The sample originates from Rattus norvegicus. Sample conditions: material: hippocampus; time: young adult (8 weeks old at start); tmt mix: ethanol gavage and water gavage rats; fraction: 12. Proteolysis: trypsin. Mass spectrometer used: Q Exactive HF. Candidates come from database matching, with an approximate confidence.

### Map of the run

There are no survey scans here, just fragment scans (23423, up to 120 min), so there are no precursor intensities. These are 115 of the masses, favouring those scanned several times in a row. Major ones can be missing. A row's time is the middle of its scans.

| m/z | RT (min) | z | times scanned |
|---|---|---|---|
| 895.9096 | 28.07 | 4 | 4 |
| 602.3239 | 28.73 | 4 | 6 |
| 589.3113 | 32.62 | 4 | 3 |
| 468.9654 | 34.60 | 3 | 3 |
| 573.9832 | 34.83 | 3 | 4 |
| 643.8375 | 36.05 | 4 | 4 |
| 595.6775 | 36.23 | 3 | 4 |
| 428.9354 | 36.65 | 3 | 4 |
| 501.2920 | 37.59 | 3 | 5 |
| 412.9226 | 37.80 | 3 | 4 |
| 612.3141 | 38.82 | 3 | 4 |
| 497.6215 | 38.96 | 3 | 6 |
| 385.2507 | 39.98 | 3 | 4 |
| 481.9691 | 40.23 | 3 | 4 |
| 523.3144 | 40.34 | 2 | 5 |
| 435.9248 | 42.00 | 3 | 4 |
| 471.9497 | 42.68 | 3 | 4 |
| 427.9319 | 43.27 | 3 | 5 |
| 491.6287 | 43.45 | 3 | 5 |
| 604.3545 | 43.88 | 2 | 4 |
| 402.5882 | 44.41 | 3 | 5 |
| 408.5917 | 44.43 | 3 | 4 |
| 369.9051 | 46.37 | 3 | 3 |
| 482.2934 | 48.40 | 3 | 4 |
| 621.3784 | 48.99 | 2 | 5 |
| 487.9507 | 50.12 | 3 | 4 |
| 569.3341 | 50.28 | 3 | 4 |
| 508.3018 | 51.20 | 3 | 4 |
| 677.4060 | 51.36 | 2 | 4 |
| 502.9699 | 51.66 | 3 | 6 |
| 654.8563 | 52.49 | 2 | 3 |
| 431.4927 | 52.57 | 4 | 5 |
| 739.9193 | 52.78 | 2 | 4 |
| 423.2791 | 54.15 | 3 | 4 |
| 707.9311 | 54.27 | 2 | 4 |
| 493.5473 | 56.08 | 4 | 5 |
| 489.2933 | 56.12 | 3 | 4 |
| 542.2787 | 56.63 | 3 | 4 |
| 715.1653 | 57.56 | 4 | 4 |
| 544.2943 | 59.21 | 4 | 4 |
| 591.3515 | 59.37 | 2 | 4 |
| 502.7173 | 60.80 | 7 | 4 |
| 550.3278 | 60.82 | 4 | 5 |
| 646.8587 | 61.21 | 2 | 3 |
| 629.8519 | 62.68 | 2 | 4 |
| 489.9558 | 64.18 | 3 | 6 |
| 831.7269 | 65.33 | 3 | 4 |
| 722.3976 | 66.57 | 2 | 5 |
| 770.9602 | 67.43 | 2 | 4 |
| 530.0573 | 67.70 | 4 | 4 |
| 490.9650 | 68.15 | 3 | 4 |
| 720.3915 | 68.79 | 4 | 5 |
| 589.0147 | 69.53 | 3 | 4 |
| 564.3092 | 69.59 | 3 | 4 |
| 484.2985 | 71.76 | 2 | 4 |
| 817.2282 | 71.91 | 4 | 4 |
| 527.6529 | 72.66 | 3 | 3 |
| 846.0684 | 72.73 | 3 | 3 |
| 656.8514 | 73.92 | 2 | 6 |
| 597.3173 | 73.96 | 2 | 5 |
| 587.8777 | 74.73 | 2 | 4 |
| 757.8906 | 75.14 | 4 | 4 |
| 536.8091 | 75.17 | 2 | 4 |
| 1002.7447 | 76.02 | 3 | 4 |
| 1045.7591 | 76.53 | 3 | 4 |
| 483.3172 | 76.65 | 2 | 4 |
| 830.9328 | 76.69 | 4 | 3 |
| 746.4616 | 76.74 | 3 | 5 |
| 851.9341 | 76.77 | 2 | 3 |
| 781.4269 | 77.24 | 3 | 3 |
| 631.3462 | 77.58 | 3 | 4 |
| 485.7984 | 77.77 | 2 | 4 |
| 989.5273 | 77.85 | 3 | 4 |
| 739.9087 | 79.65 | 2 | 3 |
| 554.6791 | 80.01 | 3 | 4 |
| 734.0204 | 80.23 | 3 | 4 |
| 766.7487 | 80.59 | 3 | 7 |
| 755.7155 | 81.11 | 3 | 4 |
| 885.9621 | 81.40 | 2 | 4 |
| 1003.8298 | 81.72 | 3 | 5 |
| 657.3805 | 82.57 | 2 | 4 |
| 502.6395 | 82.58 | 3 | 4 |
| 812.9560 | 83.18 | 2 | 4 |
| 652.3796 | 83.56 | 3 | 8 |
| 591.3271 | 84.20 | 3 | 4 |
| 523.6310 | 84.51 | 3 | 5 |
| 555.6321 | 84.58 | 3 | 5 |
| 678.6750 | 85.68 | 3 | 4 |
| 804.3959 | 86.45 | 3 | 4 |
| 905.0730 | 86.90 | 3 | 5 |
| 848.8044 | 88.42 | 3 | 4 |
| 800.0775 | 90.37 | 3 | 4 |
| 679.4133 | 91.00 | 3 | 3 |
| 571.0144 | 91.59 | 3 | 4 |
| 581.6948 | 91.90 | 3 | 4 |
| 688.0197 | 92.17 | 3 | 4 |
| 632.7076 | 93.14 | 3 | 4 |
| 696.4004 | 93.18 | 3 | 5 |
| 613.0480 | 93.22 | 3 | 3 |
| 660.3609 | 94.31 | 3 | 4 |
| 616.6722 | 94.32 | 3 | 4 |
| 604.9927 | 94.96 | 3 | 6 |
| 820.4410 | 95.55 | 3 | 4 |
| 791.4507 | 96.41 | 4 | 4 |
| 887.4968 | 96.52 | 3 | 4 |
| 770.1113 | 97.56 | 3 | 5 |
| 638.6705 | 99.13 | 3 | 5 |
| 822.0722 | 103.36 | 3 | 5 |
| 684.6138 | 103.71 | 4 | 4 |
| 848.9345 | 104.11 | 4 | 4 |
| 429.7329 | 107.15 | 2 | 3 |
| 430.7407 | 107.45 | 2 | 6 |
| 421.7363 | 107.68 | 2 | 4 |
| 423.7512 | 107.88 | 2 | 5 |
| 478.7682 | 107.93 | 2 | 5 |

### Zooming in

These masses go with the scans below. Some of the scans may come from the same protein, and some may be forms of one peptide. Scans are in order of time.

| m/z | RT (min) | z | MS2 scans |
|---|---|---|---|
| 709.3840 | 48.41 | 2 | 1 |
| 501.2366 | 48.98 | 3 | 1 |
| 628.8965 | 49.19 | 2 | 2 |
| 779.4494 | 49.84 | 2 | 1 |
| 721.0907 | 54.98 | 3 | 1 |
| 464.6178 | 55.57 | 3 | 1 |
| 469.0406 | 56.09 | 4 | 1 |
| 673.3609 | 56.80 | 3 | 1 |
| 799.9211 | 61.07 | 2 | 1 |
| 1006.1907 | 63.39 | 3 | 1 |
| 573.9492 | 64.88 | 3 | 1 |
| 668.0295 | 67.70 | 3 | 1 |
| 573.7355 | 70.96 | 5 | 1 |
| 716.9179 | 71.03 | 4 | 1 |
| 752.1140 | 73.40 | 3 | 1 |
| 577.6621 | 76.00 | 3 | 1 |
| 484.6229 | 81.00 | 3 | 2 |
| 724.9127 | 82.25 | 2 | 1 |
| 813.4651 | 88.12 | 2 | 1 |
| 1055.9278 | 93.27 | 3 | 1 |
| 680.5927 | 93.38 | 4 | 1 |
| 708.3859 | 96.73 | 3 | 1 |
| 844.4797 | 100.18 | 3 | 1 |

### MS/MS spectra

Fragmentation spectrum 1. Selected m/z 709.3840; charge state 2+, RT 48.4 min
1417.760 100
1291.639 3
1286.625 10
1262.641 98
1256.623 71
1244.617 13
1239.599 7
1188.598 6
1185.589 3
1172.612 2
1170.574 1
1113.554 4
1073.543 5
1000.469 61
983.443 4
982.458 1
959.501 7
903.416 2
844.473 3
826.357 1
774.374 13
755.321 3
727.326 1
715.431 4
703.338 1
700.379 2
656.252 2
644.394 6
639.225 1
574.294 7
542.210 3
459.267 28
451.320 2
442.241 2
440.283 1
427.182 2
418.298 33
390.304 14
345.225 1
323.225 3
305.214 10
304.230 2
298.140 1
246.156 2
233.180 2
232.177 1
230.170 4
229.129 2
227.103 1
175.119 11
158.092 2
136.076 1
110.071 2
Putative IDs:
1. [TMTpro]-LPEAEDNVAR - 0.99
Ions assigned: y1 +R 175.119, y2 +A 246.156, y3 +V 345.225, y4 +N 459.267, y5 +D 574.294, y6 +E 703.338, y7 +A 774.374, y8 +E 903.416, y9 +P 1000.469, b1 +[TMTpro]-L 418.298, b3 +PE 644.394, b4 +A 715.431, b5 +E 844.473, b6 +D 959.501, b7 +N 1073.543, b8 +V 1172.612, y1-NH3 158.092, y2-NH3 229.129, y4-NH3 442.241, y9-H2O 982.458, y9-NH3 983.443, a1 390.304, precursor-H2O 2+ 700.379, precursor 1417.760, int(PEA) 298.140, int(PEAE) 427.182, int(PEAED) 542.210, int(PEAEDN) 656.252, intact tag 305.214

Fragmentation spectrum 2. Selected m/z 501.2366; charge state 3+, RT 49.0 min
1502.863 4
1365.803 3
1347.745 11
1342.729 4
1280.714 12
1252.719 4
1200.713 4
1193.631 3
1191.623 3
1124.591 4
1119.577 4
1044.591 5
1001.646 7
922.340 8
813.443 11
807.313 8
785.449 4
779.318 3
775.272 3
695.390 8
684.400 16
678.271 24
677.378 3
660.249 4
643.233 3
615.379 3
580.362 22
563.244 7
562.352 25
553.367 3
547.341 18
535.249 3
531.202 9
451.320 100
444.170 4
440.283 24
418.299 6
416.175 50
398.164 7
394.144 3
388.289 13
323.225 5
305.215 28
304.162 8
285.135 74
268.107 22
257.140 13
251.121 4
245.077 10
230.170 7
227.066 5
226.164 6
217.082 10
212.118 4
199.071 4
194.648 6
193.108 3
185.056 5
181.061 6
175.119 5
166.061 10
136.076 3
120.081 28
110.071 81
Putative IDs:
1. FHMFDEDEK[TMTpro] - 0.99
Ions assigned: y1 +K[TMTpro] 451.320, y1 2+ 226.164, y2 +E 580.362, y3 +D 695.390, b2 +FH 285.135, b3 +M 416.175, b4 +F 563.244, b5 +D 678.271, b6 +E 807.313, b7 +D 922.340, y2-H2O 562.352, y3-H2O 677.378, y6-NH3 2+ 535.249, b3-H2O 398.164, a2 257.140, a6 779.318, int(DE-CO) 217.082, int(DE-H2O) 227.066, int(DE) 245.077, int(MFD) 394.144, int(HMFD) 531.202, immonium H 110.071, immonium F 120.081, intact tag 305.215

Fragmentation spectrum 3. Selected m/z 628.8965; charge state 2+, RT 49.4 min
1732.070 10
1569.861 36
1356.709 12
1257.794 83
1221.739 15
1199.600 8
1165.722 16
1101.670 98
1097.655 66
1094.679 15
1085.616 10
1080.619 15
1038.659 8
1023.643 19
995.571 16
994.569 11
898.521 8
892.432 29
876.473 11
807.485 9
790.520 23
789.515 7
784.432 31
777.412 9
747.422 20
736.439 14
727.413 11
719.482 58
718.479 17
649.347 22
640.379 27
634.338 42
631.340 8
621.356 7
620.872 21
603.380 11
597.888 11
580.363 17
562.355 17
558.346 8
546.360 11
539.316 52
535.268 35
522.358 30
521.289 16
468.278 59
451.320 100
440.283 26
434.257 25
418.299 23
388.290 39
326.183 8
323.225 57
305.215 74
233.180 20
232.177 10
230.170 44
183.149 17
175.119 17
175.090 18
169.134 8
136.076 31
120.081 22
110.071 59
Putative IDs: unknown

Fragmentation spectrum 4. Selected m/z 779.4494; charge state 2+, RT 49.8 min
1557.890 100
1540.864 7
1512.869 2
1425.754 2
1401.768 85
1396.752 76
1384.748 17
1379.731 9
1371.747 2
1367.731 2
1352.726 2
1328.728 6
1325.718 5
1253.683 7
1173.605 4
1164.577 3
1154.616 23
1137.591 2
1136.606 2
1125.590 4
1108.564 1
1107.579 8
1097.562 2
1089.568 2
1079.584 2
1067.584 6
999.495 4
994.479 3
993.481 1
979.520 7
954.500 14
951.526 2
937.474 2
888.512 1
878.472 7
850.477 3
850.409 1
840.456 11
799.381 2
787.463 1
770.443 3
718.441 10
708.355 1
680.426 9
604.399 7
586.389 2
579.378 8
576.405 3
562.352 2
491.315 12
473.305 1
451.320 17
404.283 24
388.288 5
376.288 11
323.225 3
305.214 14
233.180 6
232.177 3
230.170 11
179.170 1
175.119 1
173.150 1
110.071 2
Putative IDs:
1. [TMTpro]-VSLNC[Carbamidomethyl]TQK[TMTpro] - 0.99
Ions assigned: y1 +K[TMTpro] 451.320, y2 +Q 579.378, y3 +T 680.426, y4 +C[Carbamidomethyl] 840.456, y5 +N 954.500, y6 +L 1067.584, y7 +S 1154.616, b1 +[TMTpro]-V 404.283, b2 +S 491.315, b3 +L 604.399, b4 +N 718.441, b5 +C[Carbamidomethyl] 878.472, b6 +T 979.520, b7 +Q 1107.579, y2-NH3 562.352, y5-NH3 937.474, y7-H2O 1136.606, y7-NH3 1137.591, b2-H2O 473.305, b3-H2O 586.389, b7-H2O 1089.568, a1 376.288, a3 576.405, a5 850.477, a6 951.526, a7 1079.584, precursor-H2O 2+ 770.443, precursor 1557.890, intact tag 305.214

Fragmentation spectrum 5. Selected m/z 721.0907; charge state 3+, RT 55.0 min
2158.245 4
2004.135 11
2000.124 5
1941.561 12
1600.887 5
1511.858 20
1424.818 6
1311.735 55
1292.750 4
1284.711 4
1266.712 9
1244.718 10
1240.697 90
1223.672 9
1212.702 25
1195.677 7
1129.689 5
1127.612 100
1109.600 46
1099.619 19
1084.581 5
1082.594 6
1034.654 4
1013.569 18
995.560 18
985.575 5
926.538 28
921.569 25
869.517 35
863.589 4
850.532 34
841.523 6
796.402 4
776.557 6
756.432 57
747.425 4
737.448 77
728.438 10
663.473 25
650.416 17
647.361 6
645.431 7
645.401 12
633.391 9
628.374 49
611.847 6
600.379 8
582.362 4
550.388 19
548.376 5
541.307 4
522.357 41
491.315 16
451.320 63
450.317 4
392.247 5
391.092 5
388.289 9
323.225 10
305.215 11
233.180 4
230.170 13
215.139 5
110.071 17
Putative IDs:
1. [TMTpro]-SVHQLGSNLAISQAK[TMTpro] - 0.99
Ions assigned: y1 +K[TMTpro] 451.320, y2 +A 522.357, y3 +Q 650.416, y4 +S 737.448, y5 +I 850.532, y6 +A 921.569, y7 +L 1034.654, y10 +GSN 1292.750, b1 +[TMTpro]-S 392.247, b2 +V 491.315, b3 +H 628.374, b4 +Q 756.432, b5 +L 869.517, b6 +G 926.538, b7 +S 1013.569, b8 +N 1127.612, b9 +L 1240.697, b10 +A 1311.735, b11 +I 1424.818, b12 +S 1511.858, y3-NH3 633.391, b7-H2O 995.560, b8-H2O 1109.600, b9-NH3 1223.672, b9-H2O 2+ 611.847, b10-H2O 2+ 647.361, b12-H2O 2+ 747.425, a3 600.379, a4 728.438, a5 841.523, a7 985.575, a8 1099.619, a9 1212.702, immonium H 110.071, intact tag 305.215

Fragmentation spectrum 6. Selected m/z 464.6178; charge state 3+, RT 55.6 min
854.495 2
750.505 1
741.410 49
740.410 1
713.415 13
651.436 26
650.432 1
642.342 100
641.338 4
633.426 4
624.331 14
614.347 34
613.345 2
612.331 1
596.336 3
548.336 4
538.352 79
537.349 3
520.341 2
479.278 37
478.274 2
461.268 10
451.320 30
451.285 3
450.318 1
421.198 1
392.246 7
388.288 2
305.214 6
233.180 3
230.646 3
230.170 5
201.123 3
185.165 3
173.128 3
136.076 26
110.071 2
Putative IDs:
1. [TMTpro]-SSYVLSK[TMTpro] - 0.99
Ions assigned: y1 +K[TMTpro] 451.320, y2 +S 538.352, y3 +L 651.436, y4 +V 750.505, b1 +[TMTpro]-S 392.246, b2 +S 479.278, b3 +Y 642.342, b4 +V 741.410, b5 +L 854.495, y2-H2O 520.341, y3-H2O 633.426, b2-H2O 461.268, b3-H2O 624.331, a2 451.285, a3 614.347, a4 713.415, int(LS-CO) 173.128, int(LS) 201.123, immonium Y 136.076, intact tag 305.214

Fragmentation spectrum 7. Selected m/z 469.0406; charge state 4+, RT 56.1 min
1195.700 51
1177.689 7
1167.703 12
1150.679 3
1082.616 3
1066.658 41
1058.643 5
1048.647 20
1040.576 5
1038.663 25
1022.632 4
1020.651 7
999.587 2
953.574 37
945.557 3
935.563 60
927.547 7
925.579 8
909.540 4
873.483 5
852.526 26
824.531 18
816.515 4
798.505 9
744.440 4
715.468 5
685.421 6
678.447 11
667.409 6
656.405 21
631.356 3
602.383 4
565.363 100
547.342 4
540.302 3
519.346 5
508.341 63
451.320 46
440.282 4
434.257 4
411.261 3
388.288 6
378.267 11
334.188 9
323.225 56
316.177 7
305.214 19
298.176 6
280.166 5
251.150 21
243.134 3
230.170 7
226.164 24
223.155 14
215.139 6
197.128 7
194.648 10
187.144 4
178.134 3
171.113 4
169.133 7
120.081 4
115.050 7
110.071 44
Putative IDs:
1. [TMTpro]-HLTPVTLELGGK[TMTpro] - 0.99
Ions assigned: y1 +K[TMTpro] 451.320, y1 2+ 226.164, y2 +G 508.341, y3 +G 565.363, y4 +L 678.447, b3 +[TMTpro]-HLT 656.405, b5 +PV 852.526, b6 +T 953.574, b7 +L 1066.658, b8 +E 1195.700, b6-H2O 935.563, b7-H2O 1048.647, b8-H2O 1177.689, a5 824.531, a6 925.579, a7 1038.663, a8 1167.703, int(GG) 115.050, int(PV-CO) 169.133, int(LG) 171.113, int(LT-CO) 187.144, int(PV) 197.128, int(LT) 215.139, int(LE) 243.134, int(TPV-H2O) 280.166, int(TPV) 298.176, int(LTPV) 411.261, int(PVTLE) 540.302, immonium H 110.071, intact tag 305.214

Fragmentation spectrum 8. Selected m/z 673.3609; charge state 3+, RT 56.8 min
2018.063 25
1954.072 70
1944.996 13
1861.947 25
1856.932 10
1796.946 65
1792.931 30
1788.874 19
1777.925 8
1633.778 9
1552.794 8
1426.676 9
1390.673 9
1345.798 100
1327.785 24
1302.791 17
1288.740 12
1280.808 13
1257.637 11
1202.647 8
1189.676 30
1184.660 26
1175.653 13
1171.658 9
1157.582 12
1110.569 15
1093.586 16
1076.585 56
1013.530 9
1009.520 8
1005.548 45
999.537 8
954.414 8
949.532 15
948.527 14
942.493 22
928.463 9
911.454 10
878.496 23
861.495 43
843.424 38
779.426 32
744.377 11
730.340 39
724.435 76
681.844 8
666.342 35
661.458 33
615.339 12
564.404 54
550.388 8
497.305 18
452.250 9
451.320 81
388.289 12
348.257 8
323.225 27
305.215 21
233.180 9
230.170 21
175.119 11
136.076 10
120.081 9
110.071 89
Putative IDs:
1. [TMTpro]-M[Oxidation]YDLVAGSHC[Carbamidomethyl]LK[TMTpro] - 0.99
Ions assigned: y1 +K[TMTpro] 451.320, y2 +L 564.404, y3 +C[Carbamidomethyl] 724.435, y4 +H 861.495, y5 +S 948.527, y6 +G 1005.548, y7 +A 1076.585, y8 +V 1175.653, y9 +L 1288.740, b1 +[TMTpro]-M[Oxidation] 452.250, b3 +YD 730.340, b4 +L 843.424, b5 +V 942.493, b6 +A 1013.530, b8 +GS 1157.582, b3-CH4SO 666.342, b4-CH4SO 779.426, b5-CH4SO 878.496, b6-CH4SO 949.532, b8-CH4SO 1093.586, b10-CH4SO 1390.673, precursor 2018.063, immonium H 110.071, immonium Y 136.076, intact tag 305.215

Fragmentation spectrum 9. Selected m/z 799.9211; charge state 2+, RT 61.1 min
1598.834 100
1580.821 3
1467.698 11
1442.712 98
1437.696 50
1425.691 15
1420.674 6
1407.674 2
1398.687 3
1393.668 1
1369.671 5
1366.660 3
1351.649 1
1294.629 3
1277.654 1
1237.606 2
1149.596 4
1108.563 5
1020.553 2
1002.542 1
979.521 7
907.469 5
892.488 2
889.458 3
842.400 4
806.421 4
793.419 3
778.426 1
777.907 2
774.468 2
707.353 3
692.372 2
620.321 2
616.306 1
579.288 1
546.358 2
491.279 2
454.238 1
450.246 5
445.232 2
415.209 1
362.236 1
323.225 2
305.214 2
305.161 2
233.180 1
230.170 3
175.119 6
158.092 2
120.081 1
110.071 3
Putative IDs:
1. [TMTpro]-GEESVTLEQFR - 0.99
Ions assigned: y1 +R 175.119, y3 +QF 450.246, y4 +E 579.288, y5 +L 692.372, y6 +T 793.419, y7 +V 892.488, y8 +S 979.521, y9 +E 1108.563, y10 +E 1237.606, b1 +[TMTpro]-G 362.236, b2 +E 491.279, b3 +E 620.321, b4 +S 707.353, b5 +V 806.421, b6 +T 907.469, b7 +L 1020.553, b8 +E 1149.596, b9 +Q 1277.654, y1-NH3 158.092, y2-NH3 305.161, b6-H2O 889.458, b7-H2O 1002.542, a5 778.426, precursor 1598.834, immonium F 120.081, intact tag 305.214

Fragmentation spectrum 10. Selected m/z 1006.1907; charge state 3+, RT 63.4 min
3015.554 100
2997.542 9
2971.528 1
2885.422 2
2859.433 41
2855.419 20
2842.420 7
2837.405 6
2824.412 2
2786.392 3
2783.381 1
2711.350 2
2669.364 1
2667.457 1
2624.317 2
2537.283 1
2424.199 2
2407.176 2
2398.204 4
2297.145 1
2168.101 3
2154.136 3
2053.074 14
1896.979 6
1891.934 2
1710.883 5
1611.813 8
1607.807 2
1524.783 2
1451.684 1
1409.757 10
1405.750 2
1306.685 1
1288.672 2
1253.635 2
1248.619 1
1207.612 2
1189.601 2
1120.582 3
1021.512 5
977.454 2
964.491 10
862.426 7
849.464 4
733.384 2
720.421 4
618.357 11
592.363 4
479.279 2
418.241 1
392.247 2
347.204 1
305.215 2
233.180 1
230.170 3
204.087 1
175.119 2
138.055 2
Putative IDs:
1. [TMTpro]-SSIQEN[Deamidated]GVSVVSDK[TMTpro]DEDSLAATR - 0.99
Ions assigned: y1 +R 175.119, y3 +AT 347.204, y4 +A 418.241, y6 +SL 618.357, y7 +D 733.384, y8 +E 862.426, y9 +D 977.454, y10 +K[TMTpro] 1409.757, y11 +D 1524.783, y12 +S 1611.813, y13 +V 1710.883, y15 +SV 1896.979, y17 +GV 2053.074, y18 +N[Deamidated] 2168.101, y19 +E 2297.145, b1 +[TMTpro]-S 392.247, b2 +S 479.279, b3 +I 592.363, b4 +Q 720.421, b5 +E 849.464, b6 +N[Deamidated] 964.491, b7 +G 1021.512, b8 +V 1120.582, b9 +S 1207.612, b10 +V 1306.685, b11 +V 1405.750, b13 +SD 1607.807, y20-H2O 2407.176, b9-H2O 1189.601, b10-H2O 1288.672, b22-H2O 2824.412, intact tag 305.215

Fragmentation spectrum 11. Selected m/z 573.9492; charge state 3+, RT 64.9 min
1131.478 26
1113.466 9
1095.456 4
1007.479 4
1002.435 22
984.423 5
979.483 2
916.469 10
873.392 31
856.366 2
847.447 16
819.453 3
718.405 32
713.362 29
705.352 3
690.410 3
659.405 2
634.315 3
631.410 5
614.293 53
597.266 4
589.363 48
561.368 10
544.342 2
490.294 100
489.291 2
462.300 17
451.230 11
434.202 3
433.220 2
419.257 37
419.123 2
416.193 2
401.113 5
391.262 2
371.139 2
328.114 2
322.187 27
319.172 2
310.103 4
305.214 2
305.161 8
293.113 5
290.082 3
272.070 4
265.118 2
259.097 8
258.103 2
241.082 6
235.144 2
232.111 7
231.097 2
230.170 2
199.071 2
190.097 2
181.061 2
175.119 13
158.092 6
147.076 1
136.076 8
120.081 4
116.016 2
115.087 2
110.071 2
Putative IDs:
1. [TMTpro]-NAVEEC[Carbamidomethyl]VYEFR - 0.99
Ions assigned: y1 +R 175.119, y2 +F 322.187, y3 +E 451.230, y4 +Y 614.293, y5 +V 713.362, y6 +C[Carbamidomethyl] 873.392, y7 +E 1002.435, y8 +E 1131.478, b1 +[TMTpro]-N 419.257, b2 +A 490.294, b3 +V 589.363, b4 +E 718.405, b5 +E 847.447, b6 +C[Carbamidomethyl] 1007.479, y1-NH3 158.092, y2-NH3 305.161, y3-H2O 433.220, y3-NH3 434.202, y4-NH3 597.266, y6-NH3 856.366, y7-H2O 984.423, y8-H2O 1113.466, a1 391.262, a2 462.300, a3 561.368, a4 690.410, a5 819.453, a6 979.483, int(YE-CO) 265.118, int(EC[Carbamidomethyl]-H2O) 272.070, int(EC[Carbamidomethyl]) 290.082, int(YE) 293.113, int(EEC[Carbamidomethyl]-H2O) 401.113, int(EEC[Carbamidomethyl]) 419.123, immonium F 120.081, immonium Y 136.076, intact tag 305.214

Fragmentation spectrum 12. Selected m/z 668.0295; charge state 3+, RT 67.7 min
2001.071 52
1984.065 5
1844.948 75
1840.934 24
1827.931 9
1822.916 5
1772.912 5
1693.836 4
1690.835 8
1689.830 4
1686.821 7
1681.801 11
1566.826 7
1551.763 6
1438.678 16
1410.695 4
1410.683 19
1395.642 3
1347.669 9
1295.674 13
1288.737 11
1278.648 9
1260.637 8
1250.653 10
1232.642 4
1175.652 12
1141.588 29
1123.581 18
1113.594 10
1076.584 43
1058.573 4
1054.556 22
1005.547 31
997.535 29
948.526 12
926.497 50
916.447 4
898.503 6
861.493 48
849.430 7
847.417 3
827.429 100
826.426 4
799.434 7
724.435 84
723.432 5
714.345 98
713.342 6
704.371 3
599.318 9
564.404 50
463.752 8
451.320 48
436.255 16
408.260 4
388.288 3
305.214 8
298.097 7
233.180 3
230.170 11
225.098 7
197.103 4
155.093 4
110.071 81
Compared with scan 8, this peptide measures about 15.99 Da lighter. Recurring here: that scan's y2, y3, y4, y5, y6, y7, y8 and y9. Moved by the same mass: scan 8's b1 to 436.255, b3 to 714.345, b4 to 827.429, b5 to 926.497, b6 to 997.535.
Putative IDs:
1. [TMTpro]-MYDLVAGSHC[Carbamidomethyl]LK[TMTpro] - 0.99
Ions assigned: y1 +K[TMTpro] 451.320, y2 +L 564.404, y3 +C[Carbamidomethyl] 724.435, y4 +H 861.493, y5 +S 948.526, y6 +G 1005.547, y7 +A 1076.584, y8 +V 1175.652, y9 +L 1288.737, y11 +YD 1566.826, b1 +[TMTpro]-M 436.255, b2 +Y 599.318, b3 +D 714.345, b4 +L 827.429, b5 +V 926.497, b6 +A 997.535, b7 +G 1054.556, b8 +S 1141.588, b9 +H 1278.648, b10 +C[Carbamidomethyl] 1438.678, b11 +L 1551.763, y7-H2O 1058.573, b8-H2O 1123.581, b9-H2O 1260.637, a1 408.260, a4 799.434, a5 898.503, a8 1113.594, a9 1250.653, a10 1410.683, int(SH-CO) 197.103, int(SH) 225.098, int(HC[Carbamidomethyl]) 298.097, immonium H 110.071, intact tag 305.214

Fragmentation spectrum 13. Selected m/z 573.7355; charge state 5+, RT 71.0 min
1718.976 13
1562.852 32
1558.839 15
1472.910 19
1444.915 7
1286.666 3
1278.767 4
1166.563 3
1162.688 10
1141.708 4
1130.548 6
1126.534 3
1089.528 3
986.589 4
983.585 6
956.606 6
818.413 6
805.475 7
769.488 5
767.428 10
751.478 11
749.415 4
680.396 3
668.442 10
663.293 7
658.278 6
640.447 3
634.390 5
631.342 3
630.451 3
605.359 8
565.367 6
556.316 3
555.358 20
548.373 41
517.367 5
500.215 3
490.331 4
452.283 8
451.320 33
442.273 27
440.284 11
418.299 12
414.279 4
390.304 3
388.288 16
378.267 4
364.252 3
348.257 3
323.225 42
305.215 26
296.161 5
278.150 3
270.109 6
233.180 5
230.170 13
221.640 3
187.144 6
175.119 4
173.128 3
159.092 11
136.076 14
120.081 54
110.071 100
Putative IDs:
1. [TMTpro]-HIITVDGK[TMTpro]PPTWSEFPK[TMTpro] - 0.99
Ions assigned: y1 +K[TMTpro] 451.320, y2 +P 548.373, b1 +[TMTpro]-H 442.273, b1 2+ 221.640, b2 +I 555.358, b3 +I 668.442, b4 +T 769.488, b6 +VD 983.585, b8 +GK[TMTpro] 1472.910, b4-H2O 751.478, a1 414.279, a3 640.447, a8 1444.915, int(PPT-H2O) 278.150, int(PPT) 296.161, int(GK[TMTpro]) 490.331, int(DGK[TMTpro]) 605.359, immonium H 110.071, immonium F 120.081, immonium W 159.092, intact tag 305.215

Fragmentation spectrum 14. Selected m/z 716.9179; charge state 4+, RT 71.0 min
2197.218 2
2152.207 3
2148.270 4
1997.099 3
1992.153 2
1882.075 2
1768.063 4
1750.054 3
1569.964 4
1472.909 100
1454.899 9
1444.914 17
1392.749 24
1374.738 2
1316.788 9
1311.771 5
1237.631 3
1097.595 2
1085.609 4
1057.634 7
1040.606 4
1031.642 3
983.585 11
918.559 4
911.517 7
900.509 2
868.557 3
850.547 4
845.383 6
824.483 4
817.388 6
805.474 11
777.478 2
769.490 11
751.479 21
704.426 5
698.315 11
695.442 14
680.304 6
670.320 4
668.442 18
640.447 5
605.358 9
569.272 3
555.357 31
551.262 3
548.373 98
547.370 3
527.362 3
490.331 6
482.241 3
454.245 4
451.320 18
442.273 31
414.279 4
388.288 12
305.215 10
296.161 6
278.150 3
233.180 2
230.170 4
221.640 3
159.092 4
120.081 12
The same neutral mass as scan 13, at another charge and at about the same time. The peaks in common include scan 13's b1 2+, b2, b3, b4, b6, b8, y1 and y2.
Putative IDs:
1. [TMTpro]-HIITVDGK[TMTpro]PPTWSEFPK[TMTpro] - 0.99
Ions assigned: y1 +K[TMTpro] 451.320, y2 +P 548.373, y3 +F 695.442, y4 +E 824.483, y5 +S 911.517, y6 +W 1097.595, y9 +PPT 1392.749, y11 +GK[TMTpro] 1882.075, y12 +D 1997.099, y14 +TV 2197.218, b1 +[TMTpro]-H 442.273, b1 2+ 221.640, b2 +I 555.357, b3 +I 668.442, b4 +T 769.490, b5 +V 868.557, b6 +D 983.585, b7 +G 1040.606, b8 +K[TMTpro] 1472.909, b9 +P 1569.964, b11 +PT 1768.063, b14 2+ +WSE 1085.609, y9-H2O 1374.738, b4-H2O 751.479, b5-H2O 850.547, b8-H2O 1454.899, b11-H2O 1750.054, b14-H2O 2152.207, a1 414.279, a2 527.362, a3 640.447, a8 1444.914, int(PPT-H2O) 278.150, int(PPT) 296.161, int(PPTW) 482.241, int(GK[TMTpro]) 490.331, int(PPTWS) 569.272, int(DGK[TMTpro]) 605.358, int(PPTWSE) 698.315, int(VDGK[TMTpro]) 704.426, immonium F 120.081, immonium W 159.092, intact tag 305.215

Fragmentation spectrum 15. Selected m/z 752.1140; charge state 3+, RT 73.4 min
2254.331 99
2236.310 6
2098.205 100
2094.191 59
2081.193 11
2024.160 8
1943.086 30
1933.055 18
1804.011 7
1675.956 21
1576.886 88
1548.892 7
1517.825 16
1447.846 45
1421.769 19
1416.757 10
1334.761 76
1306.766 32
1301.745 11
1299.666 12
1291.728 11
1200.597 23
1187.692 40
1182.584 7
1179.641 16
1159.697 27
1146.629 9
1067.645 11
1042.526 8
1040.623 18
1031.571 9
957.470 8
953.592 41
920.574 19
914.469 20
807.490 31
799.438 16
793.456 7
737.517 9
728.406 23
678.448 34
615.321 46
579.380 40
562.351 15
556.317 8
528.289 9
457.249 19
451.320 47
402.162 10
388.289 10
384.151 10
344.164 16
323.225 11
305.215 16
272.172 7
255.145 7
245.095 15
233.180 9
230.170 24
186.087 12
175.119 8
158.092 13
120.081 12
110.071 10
Putative IDs:
1. [TMTpro]-K[TMTpro]TDSFFLEVQK[TMTpro] - 0.99
Ions assigned: y1 +K[TMTpro] 451.320, y2 +Q 579.380, y3 +V 678.448, y4 +E 807.490, y5 +L 920.574, y6 +F 1067.645, y8 +SF 1301.745, y10 +TD 1517.825, b1 +[TMTpro]-K[TMTpro] 737.517, b3 +TD 953.592, b4 +S 1040.623, b5 +F 1187.692, b6 +F 1334.761, b7 +L 1447.846, b8 +E 1576.886, b9 +V 1675.956, b10 +Q 1804.011, y2-NH3 562.351, a5 1159.697, a6 1306.766, a8 1548.892, precursor 2254.331, immonium F 120.081, intact tag 305.215

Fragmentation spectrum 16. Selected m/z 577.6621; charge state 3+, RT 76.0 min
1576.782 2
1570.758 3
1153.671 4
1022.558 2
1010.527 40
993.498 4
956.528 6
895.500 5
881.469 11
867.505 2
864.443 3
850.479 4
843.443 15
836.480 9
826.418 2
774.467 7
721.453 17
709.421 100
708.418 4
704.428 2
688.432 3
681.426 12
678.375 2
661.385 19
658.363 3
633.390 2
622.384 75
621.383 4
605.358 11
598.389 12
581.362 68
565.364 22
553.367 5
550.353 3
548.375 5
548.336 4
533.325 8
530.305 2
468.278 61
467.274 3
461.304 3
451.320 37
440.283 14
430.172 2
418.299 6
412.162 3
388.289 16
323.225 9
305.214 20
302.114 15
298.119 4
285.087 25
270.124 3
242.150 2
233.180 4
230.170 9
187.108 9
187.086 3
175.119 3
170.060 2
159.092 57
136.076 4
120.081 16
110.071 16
Putative IDs:
1. [TMTpro]-YLQWDVGNK[TMTpro] - 0.99
Ions assigned: y1 +K[TMTpro] 451.320, y2 +N 565.364, y3 +G 622.384, y4 +V 721.453, y5 +D 836.480, y6 +W 1022.558, b1 +[TMTpro]-Y 468.278, b2 +L 581.362, b3 +Q 709.421, b4 +W 895.500, b5 +D 1010.527, y2-NH3 548.336, y3-NH3 605.358, y4-NH3 704.428, b5-NH3 993.498, a1 440.283, a2 553.367, a3 681.426, a4 867.505, int(LQ) 242.150, int(WD) 302.114, int(QWD) 430.172, immonium Y 136.076, immonium W 159.092, intact tag 305.214

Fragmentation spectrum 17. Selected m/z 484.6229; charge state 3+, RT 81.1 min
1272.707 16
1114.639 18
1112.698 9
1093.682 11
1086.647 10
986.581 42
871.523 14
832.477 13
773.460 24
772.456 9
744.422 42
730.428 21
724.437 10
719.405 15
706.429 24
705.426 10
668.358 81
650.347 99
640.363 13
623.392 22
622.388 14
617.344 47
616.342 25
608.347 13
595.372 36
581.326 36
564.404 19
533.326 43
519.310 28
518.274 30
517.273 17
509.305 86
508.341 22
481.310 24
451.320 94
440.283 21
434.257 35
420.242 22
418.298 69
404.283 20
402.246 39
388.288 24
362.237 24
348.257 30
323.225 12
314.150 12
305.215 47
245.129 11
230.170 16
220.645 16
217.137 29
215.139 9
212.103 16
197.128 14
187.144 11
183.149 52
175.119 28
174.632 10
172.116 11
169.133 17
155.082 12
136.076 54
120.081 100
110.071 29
Putative IDs:
1. [TMTpro]-GFITIVDVQR - 0.99
Ions assigned: y1 +R 175.119, y3 +VQ 402.246, y4 +D 517.273, y5 +V 616.342, b1 +[TMTpro]-G 362.237, b2 +F 509.305, b3 +I 622.388, b4-H2O 705.426, a2 481.310, immonium F 120.081, intact tag 305.215

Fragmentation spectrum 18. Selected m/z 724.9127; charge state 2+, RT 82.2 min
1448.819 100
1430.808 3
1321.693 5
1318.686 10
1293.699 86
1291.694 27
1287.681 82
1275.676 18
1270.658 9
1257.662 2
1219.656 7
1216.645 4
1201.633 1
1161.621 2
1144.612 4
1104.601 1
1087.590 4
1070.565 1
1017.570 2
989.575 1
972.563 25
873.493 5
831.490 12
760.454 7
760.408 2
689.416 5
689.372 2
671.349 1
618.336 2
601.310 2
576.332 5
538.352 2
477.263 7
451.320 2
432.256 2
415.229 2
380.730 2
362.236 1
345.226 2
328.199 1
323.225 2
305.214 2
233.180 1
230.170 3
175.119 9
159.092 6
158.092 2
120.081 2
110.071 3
Putative IDs:
1. [TMTpro]-GDVLAAWSGIR - 0.99
Ions assigned: y1 +R 175.119, y3 +GI 345.226, y4 +S 432.256, y5 +W 618.336, y6 +A 689.372, y7 +A 760.408, y8 +L 873.493, y9 +V 972.563, y10 +D 1087.590, b1 +[TMTpro]-G 362.236, b2 +D 477.263, b3 +V 576.332, b4 +L 689.416, b5 +A 760.454, b6 +A 831.490, b7 +W 1017.570, b8 +S 1104.601, b9 +G 1161.621, y1-NH3 158.092, y3-NH3 328.199, y4-NH3 415.229, y5-NH3 601.310, y10-NH3 1070.565, a7 989.575, precursor 1448.819, immonium W 159.092, intact tag 305.214

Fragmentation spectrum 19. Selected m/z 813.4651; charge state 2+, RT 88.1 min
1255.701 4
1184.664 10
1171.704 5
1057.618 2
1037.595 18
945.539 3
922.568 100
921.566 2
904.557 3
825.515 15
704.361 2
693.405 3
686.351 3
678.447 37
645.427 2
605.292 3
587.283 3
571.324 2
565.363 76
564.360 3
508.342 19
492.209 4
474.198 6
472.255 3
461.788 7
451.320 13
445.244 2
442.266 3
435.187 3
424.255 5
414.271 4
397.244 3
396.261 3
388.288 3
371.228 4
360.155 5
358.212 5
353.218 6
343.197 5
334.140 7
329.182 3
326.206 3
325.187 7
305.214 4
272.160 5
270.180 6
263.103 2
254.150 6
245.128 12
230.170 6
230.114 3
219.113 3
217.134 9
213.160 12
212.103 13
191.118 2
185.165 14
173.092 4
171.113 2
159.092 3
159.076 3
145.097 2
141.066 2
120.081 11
Putative IDs:
1. VLGTAFDPFLGGK[TMTpro] - 0.99
Ions assigned: y1 +K[TMTpro] 451.320, y2 +G 508.342, y3 +G 565.363, y4 +L 678.447, y5 +F 825.515, y6 +P 922.568, y6 2+ 461.788, y7 +D 1037.595, y8 +F 1184.664, y9 +A 1255.701, b2 +VL 213.160, b3 +G 270.180, b4 +T 371.228, b5 +A 442.266, b7 +FD 704.361, b4-H2O 353.218, b5-H2O 424.255, b6-H2O 571.324, b7-H2O 686.351, a2 185.165, a5 414.271, int(GT-H2O) 141.066, int(TA-CO) 145.097, int(GT) 159.076, int(LG) 171.113, int(TA) 173.092, int(AF-CO) 191.118, int(GTA-H2O) 212.103, int(PF-CO) 217.134, int(AF) 219.113, int(GTA) 230.114, int(PF) 245.128, int(LGT-H2O) 254.150, int(FD) 263.103, int(LGT) 272.160, int(AFD) 334.140, int(LGTA) 343.197, int(PFL) 358.212, int(FDP) 360.155, int(TAFD) 435.187, int(PFLGG) 472.255, immonium F 120.081, intact tag 305.214

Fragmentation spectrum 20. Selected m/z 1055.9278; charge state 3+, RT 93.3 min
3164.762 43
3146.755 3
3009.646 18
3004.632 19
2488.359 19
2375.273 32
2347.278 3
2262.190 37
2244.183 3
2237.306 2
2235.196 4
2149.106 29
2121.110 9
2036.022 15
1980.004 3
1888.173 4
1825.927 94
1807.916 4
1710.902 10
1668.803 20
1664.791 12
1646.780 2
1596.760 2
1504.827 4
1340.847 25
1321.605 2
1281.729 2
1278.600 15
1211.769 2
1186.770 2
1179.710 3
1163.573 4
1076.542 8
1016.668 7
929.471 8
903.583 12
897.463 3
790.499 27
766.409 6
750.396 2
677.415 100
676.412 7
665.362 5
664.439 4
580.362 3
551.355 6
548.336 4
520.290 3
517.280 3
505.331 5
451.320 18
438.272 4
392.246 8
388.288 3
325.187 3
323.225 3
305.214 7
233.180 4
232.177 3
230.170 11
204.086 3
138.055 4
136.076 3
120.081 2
Putative IDs:
1. [TMTpro]-SLC[Carbamidomethyl]TYFSDK[TMTpro]DPGGLLLLPEK[TMTpro] - 0.99
Ions assigned: y1 +K[TMTpro] 451.320, y2 +E 580.362, y3 +P 677.415, y4 +L 790.499, y5 +L 903.583, y6 +L 1016.668, y8 +GL 1186.770, y10 +PG 1340.847, y12 +K[TMTpro]D 1888.173, y15 +FSD 2237.306, b1 +[TMTpro]-S 392.246, b2 +L 505.331, b3 +C[Carbamidomethyl] 665.362, b4 +T 766.409, b5 +Y 929.471, b6 +F 1076.542, b7 +S 1163.573, b8 +D 1278.600, b9 +K[TMTpro] 1710.902, b10 +D 1825.927, b12 +PG 1980.004, b10-H2O 1807.916, int(PGGL) 325.187, int(PGGLL) 438.272, int(DK[TMTpro]) 548.336, int(PGGLLL) 551.355, int(SDK[TMTpro]D) 750.396, immonium F 120.081, immonium Y 136.076, intact tag 305.214

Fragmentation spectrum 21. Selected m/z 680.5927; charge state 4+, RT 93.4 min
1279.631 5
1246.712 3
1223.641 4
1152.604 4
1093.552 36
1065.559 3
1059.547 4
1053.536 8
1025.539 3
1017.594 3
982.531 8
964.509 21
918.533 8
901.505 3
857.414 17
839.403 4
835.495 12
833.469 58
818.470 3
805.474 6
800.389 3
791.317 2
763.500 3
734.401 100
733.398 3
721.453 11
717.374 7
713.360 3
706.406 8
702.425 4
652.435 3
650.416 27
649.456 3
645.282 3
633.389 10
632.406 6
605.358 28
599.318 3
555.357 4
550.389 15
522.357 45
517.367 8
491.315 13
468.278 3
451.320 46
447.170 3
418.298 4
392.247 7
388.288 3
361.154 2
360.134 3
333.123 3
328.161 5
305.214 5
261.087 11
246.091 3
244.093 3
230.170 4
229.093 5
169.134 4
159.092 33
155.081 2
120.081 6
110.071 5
Putative IDs:
1. [TMTpro]-SVNEVMEWMNNVM[Oxidation]NAQAK[TMTpro] - 0.95
Ions assigned: y1 +K[TMTpro] 451.320, y2 +A 522.357, y3 +Q 650.416, y4 +A 721.453, y5 +N 835.495, y6 +M[Oxidation] 982.531, b1 +[TMTpro]-S 392.247, b2 +V 491.315, b3 +N 605.358, b4 +E 734.401, b5 +V 833.469, b6 +M 964.509, b7 +E 1093.552, b8 +W 1279.631, y3-H2O 632.406, y3-NH3 633.389, y5-NH3 818.470, y6-CH4SO 918.533, b4-NH3 717.374, a4 706.406, a5 805.474, a7 1065.559, int(NN) 229.093, int(NE) 244.093, int(MN) 246.091, int(NNV) 328.161, int(M[Oxidation]NA) 333.123, int(MNN) 360.134, int(NVM[Oxidation]) 361.154, int(MEW) 447.170, immonium W 159.092, intact tag 305.214

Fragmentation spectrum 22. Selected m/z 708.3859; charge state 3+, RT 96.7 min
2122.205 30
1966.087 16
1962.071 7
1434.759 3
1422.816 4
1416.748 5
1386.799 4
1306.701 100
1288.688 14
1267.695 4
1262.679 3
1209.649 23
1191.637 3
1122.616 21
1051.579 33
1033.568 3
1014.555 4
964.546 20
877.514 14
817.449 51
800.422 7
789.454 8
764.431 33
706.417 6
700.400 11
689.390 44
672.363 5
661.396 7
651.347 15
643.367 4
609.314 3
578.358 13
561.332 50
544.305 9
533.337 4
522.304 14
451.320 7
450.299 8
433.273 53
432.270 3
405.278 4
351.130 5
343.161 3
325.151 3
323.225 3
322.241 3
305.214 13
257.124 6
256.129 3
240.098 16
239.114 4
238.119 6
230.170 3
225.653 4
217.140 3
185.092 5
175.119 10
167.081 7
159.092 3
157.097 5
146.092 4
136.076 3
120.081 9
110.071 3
Putative IDs:
1. [TMTpro]-QQQQPSASSILESLFR - 0.99
Ions assigned: y1 +R 175.119, y4 +SLF 522.304, y5 +E 651.347, y6 +L 764.431, y7 +I 877.514, y8 +S 964.546, y9 +S 1051.579, y10 +A 1122.616, y11 +S 1209.649, y12 +P 1306.701, y13 +Q 1434.759, b1 +[TMTpro]-Q 433.273, b2 +Q 561.332, b3 +Q 689.390, b4 +Q 817.449, y9-H2O 1033.568, y11-H2O 1191.637, y12-H2O 1288.688, y13-H2O 1416.748, b2-NH3 544.305, b3-NH3 672.363, b4-NH3 800.422, a1 405.278, a2 533.337, a3 661.396, a4 789.454, int(PS-CO) 157.097, int(PS-H2O) 167.081, int(PS) 185.092, int(PSA-H2O) 238.119, int(PSA) 256.129, int(QQ) 257.124, int(PSAS) 343.161, immonium F 120.081, intact tag 305.214

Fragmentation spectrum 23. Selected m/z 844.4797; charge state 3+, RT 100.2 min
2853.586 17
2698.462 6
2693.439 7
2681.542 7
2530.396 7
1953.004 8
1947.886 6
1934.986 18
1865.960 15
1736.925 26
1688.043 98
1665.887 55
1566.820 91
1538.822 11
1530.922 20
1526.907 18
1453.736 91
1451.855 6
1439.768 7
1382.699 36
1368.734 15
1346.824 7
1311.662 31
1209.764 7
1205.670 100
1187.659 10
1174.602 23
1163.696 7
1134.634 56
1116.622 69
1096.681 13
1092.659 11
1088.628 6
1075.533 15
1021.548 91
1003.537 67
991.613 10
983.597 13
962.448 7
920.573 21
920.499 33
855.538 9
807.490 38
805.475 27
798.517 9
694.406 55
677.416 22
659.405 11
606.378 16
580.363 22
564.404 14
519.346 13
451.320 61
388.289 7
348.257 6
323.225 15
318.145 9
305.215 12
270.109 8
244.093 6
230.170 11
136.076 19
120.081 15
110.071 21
Putative IDs:
1. [TMTpro]-TISAQDTLAYATALLNEK[TMTpro] - 0.99
Ions assigned: y1 +K[TMTpro] 451.320, y2 +E 580.363, y3 +N 694.406, y4 +L 807.490, y5 +L 920.573, y6 +A 991.613, y7 +T 1092.659, y8 +A 1163.696, b2 +[TMTpro]-TI 519.346, b3 +S 606.378, b4 +A 677.416, b5 +Q 805.475, b6 +D 920.499, b7 +T 1021.548, b8 +L 1134.634, b9 +A 1205.670, b10 +Y 1368.734, b11 +A 1439.768, b4-H2O 659.405, b7-H2O 1003.537, b8-H2O 1116.622, b9-H2O 1187.659, int(QD) 244.093, immonium Y 136.076, intact tag 305.215

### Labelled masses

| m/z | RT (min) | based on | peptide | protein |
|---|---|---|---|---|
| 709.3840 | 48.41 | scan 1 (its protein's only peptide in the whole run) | [TMTpro]-LPEAEDNVAR | Frmpd4 (rests on one peptide) |
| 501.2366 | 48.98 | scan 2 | FHMFDEDEK[TMTpro] | Gpd2 |
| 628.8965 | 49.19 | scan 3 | unlabelled | - |
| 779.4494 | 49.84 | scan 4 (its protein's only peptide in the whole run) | [TMTpro]-VSLNC[Carbamidomethyl]TQK[TMTpro] | Nif3l1 (rests on one peptide) |
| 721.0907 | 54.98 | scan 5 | [TMTpro]-SVHQLGSNLAISQAK[TMTpro] | Zzef1 |
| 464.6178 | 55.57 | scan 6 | [TMTpro]-SSYVLSK[TMTpro] | Gpd2 |
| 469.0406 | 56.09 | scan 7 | [TMTpro]-HLTPVTLELGGK[TMTpro] | Aldh3a2 (or a close relative) |
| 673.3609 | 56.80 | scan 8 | [TMTpro]-M[Oxidation]YDLVAGSHC[Carbamidomethyl]LK[TMTpro] | Gpd2 |
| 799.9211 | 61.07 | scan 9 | [TMTpro]-GEESVTLEQFR | Zzef1 |
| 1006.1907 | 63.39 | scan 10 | [TMTpro]-SSIQEN[Deamidated]GVSVVSDK[TMTpro]DEDSLAATR | Trmt10c |
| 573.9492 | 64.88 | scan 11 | [TMTpro]-NAVEEC[Carbamidomethyl]VYEFR | Hsph1 |
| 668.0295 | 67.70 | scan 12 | [TMTpro]-MYDLVAGSHC[Carbamidomethyl]LK[TMTpro] | Gpd2 |
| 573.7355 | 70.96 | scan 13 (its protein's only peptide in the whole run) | [TMTpro]-HIITVDGK[TMTpro]PPTWSEFPK[TMTpro] | Acsl3 (rests on one peptide) |
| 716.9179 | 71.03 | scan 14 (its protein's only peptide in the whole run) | [TMTpro]-HIITVDGK[TMTpro]PPTWSEFPK[TMTpro] | Acsl3 (rests on one peptide) |
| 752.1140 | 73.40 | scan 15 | [TMTpro]-K[TMTpro]TDSFFLEVQK[TMTpro] | Zzef1 |
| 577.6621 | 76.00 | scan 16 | [TMTpro]-YLQWDVGNK[TMTpro] | Trmt10c |
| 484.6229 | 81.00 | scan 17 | [TMTpro]-GFITIVDVQR | Gpd2 |
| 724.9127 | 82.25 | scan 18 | [TMTpro]-GDVLAAWSGIR | Gpd2 |
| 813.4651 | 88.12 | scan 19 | VLGTAFDPFLGGK[TMTpro] | Hsph1 |
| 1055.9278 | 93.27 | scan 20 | [TMTpro]-SLC[Carbamidomethyl]TYFSDK[TMTpro]DPGGLLLLPEK[TMTpro] | Zzef1 |
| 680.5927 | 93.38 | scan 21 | [TMTpro]-SVNEVMEWMNNVM[Oxidation]NAQAK[TMTpro] | Hsph1 |
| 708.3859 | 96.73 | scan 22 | [TMTpro]-QQQQPSASSILESLFR | Usp24 |
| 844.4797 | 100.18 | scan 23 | [TMTpro]-TISAQDTLAYATALLNEK[TMTpro] | Usp24 |

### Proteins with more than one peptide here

- Scans 2, 6, 8, 12, 17 and 18: 5 peptides of Glycerol-3-phosphate dehydrogenase, mitochondrial (Gpd2, P35571). These scans cover residues 179-197, 392-402 and 632-650 of its 727 residues.
- Scans 5, 9, 15 and 20: 4 peptides of Zinc finger ZZ-type and EF-hand domain containing 1 (Zzef1, D3ZG78). These scans cover residues 91-101, 899-918, 1226-1240 and 2495-2505 of its 2965 residues.
- Scans 10 and 16: 2 peptides of tRNA methyltransferase 10 homolog C (Trmt10c, Q5U2R4). These scans cover residues 68-90 and 336-344 of its 414 residues.
- Scans 11, 19 and 21: 3 peptides of Heat shock protein 105 kDa (Hsph1, Q66HA8). These scans cover residues 222-234, 637-647 and 755-772 of its 858 residues.
- Scans 22 and 23: 2 peptides of ubiquitinyl hydrolase 1 (Usp24, A0A8I6A2B7). These scans cover residues 1165-1180 and 2576-2593 of its 2637 residues.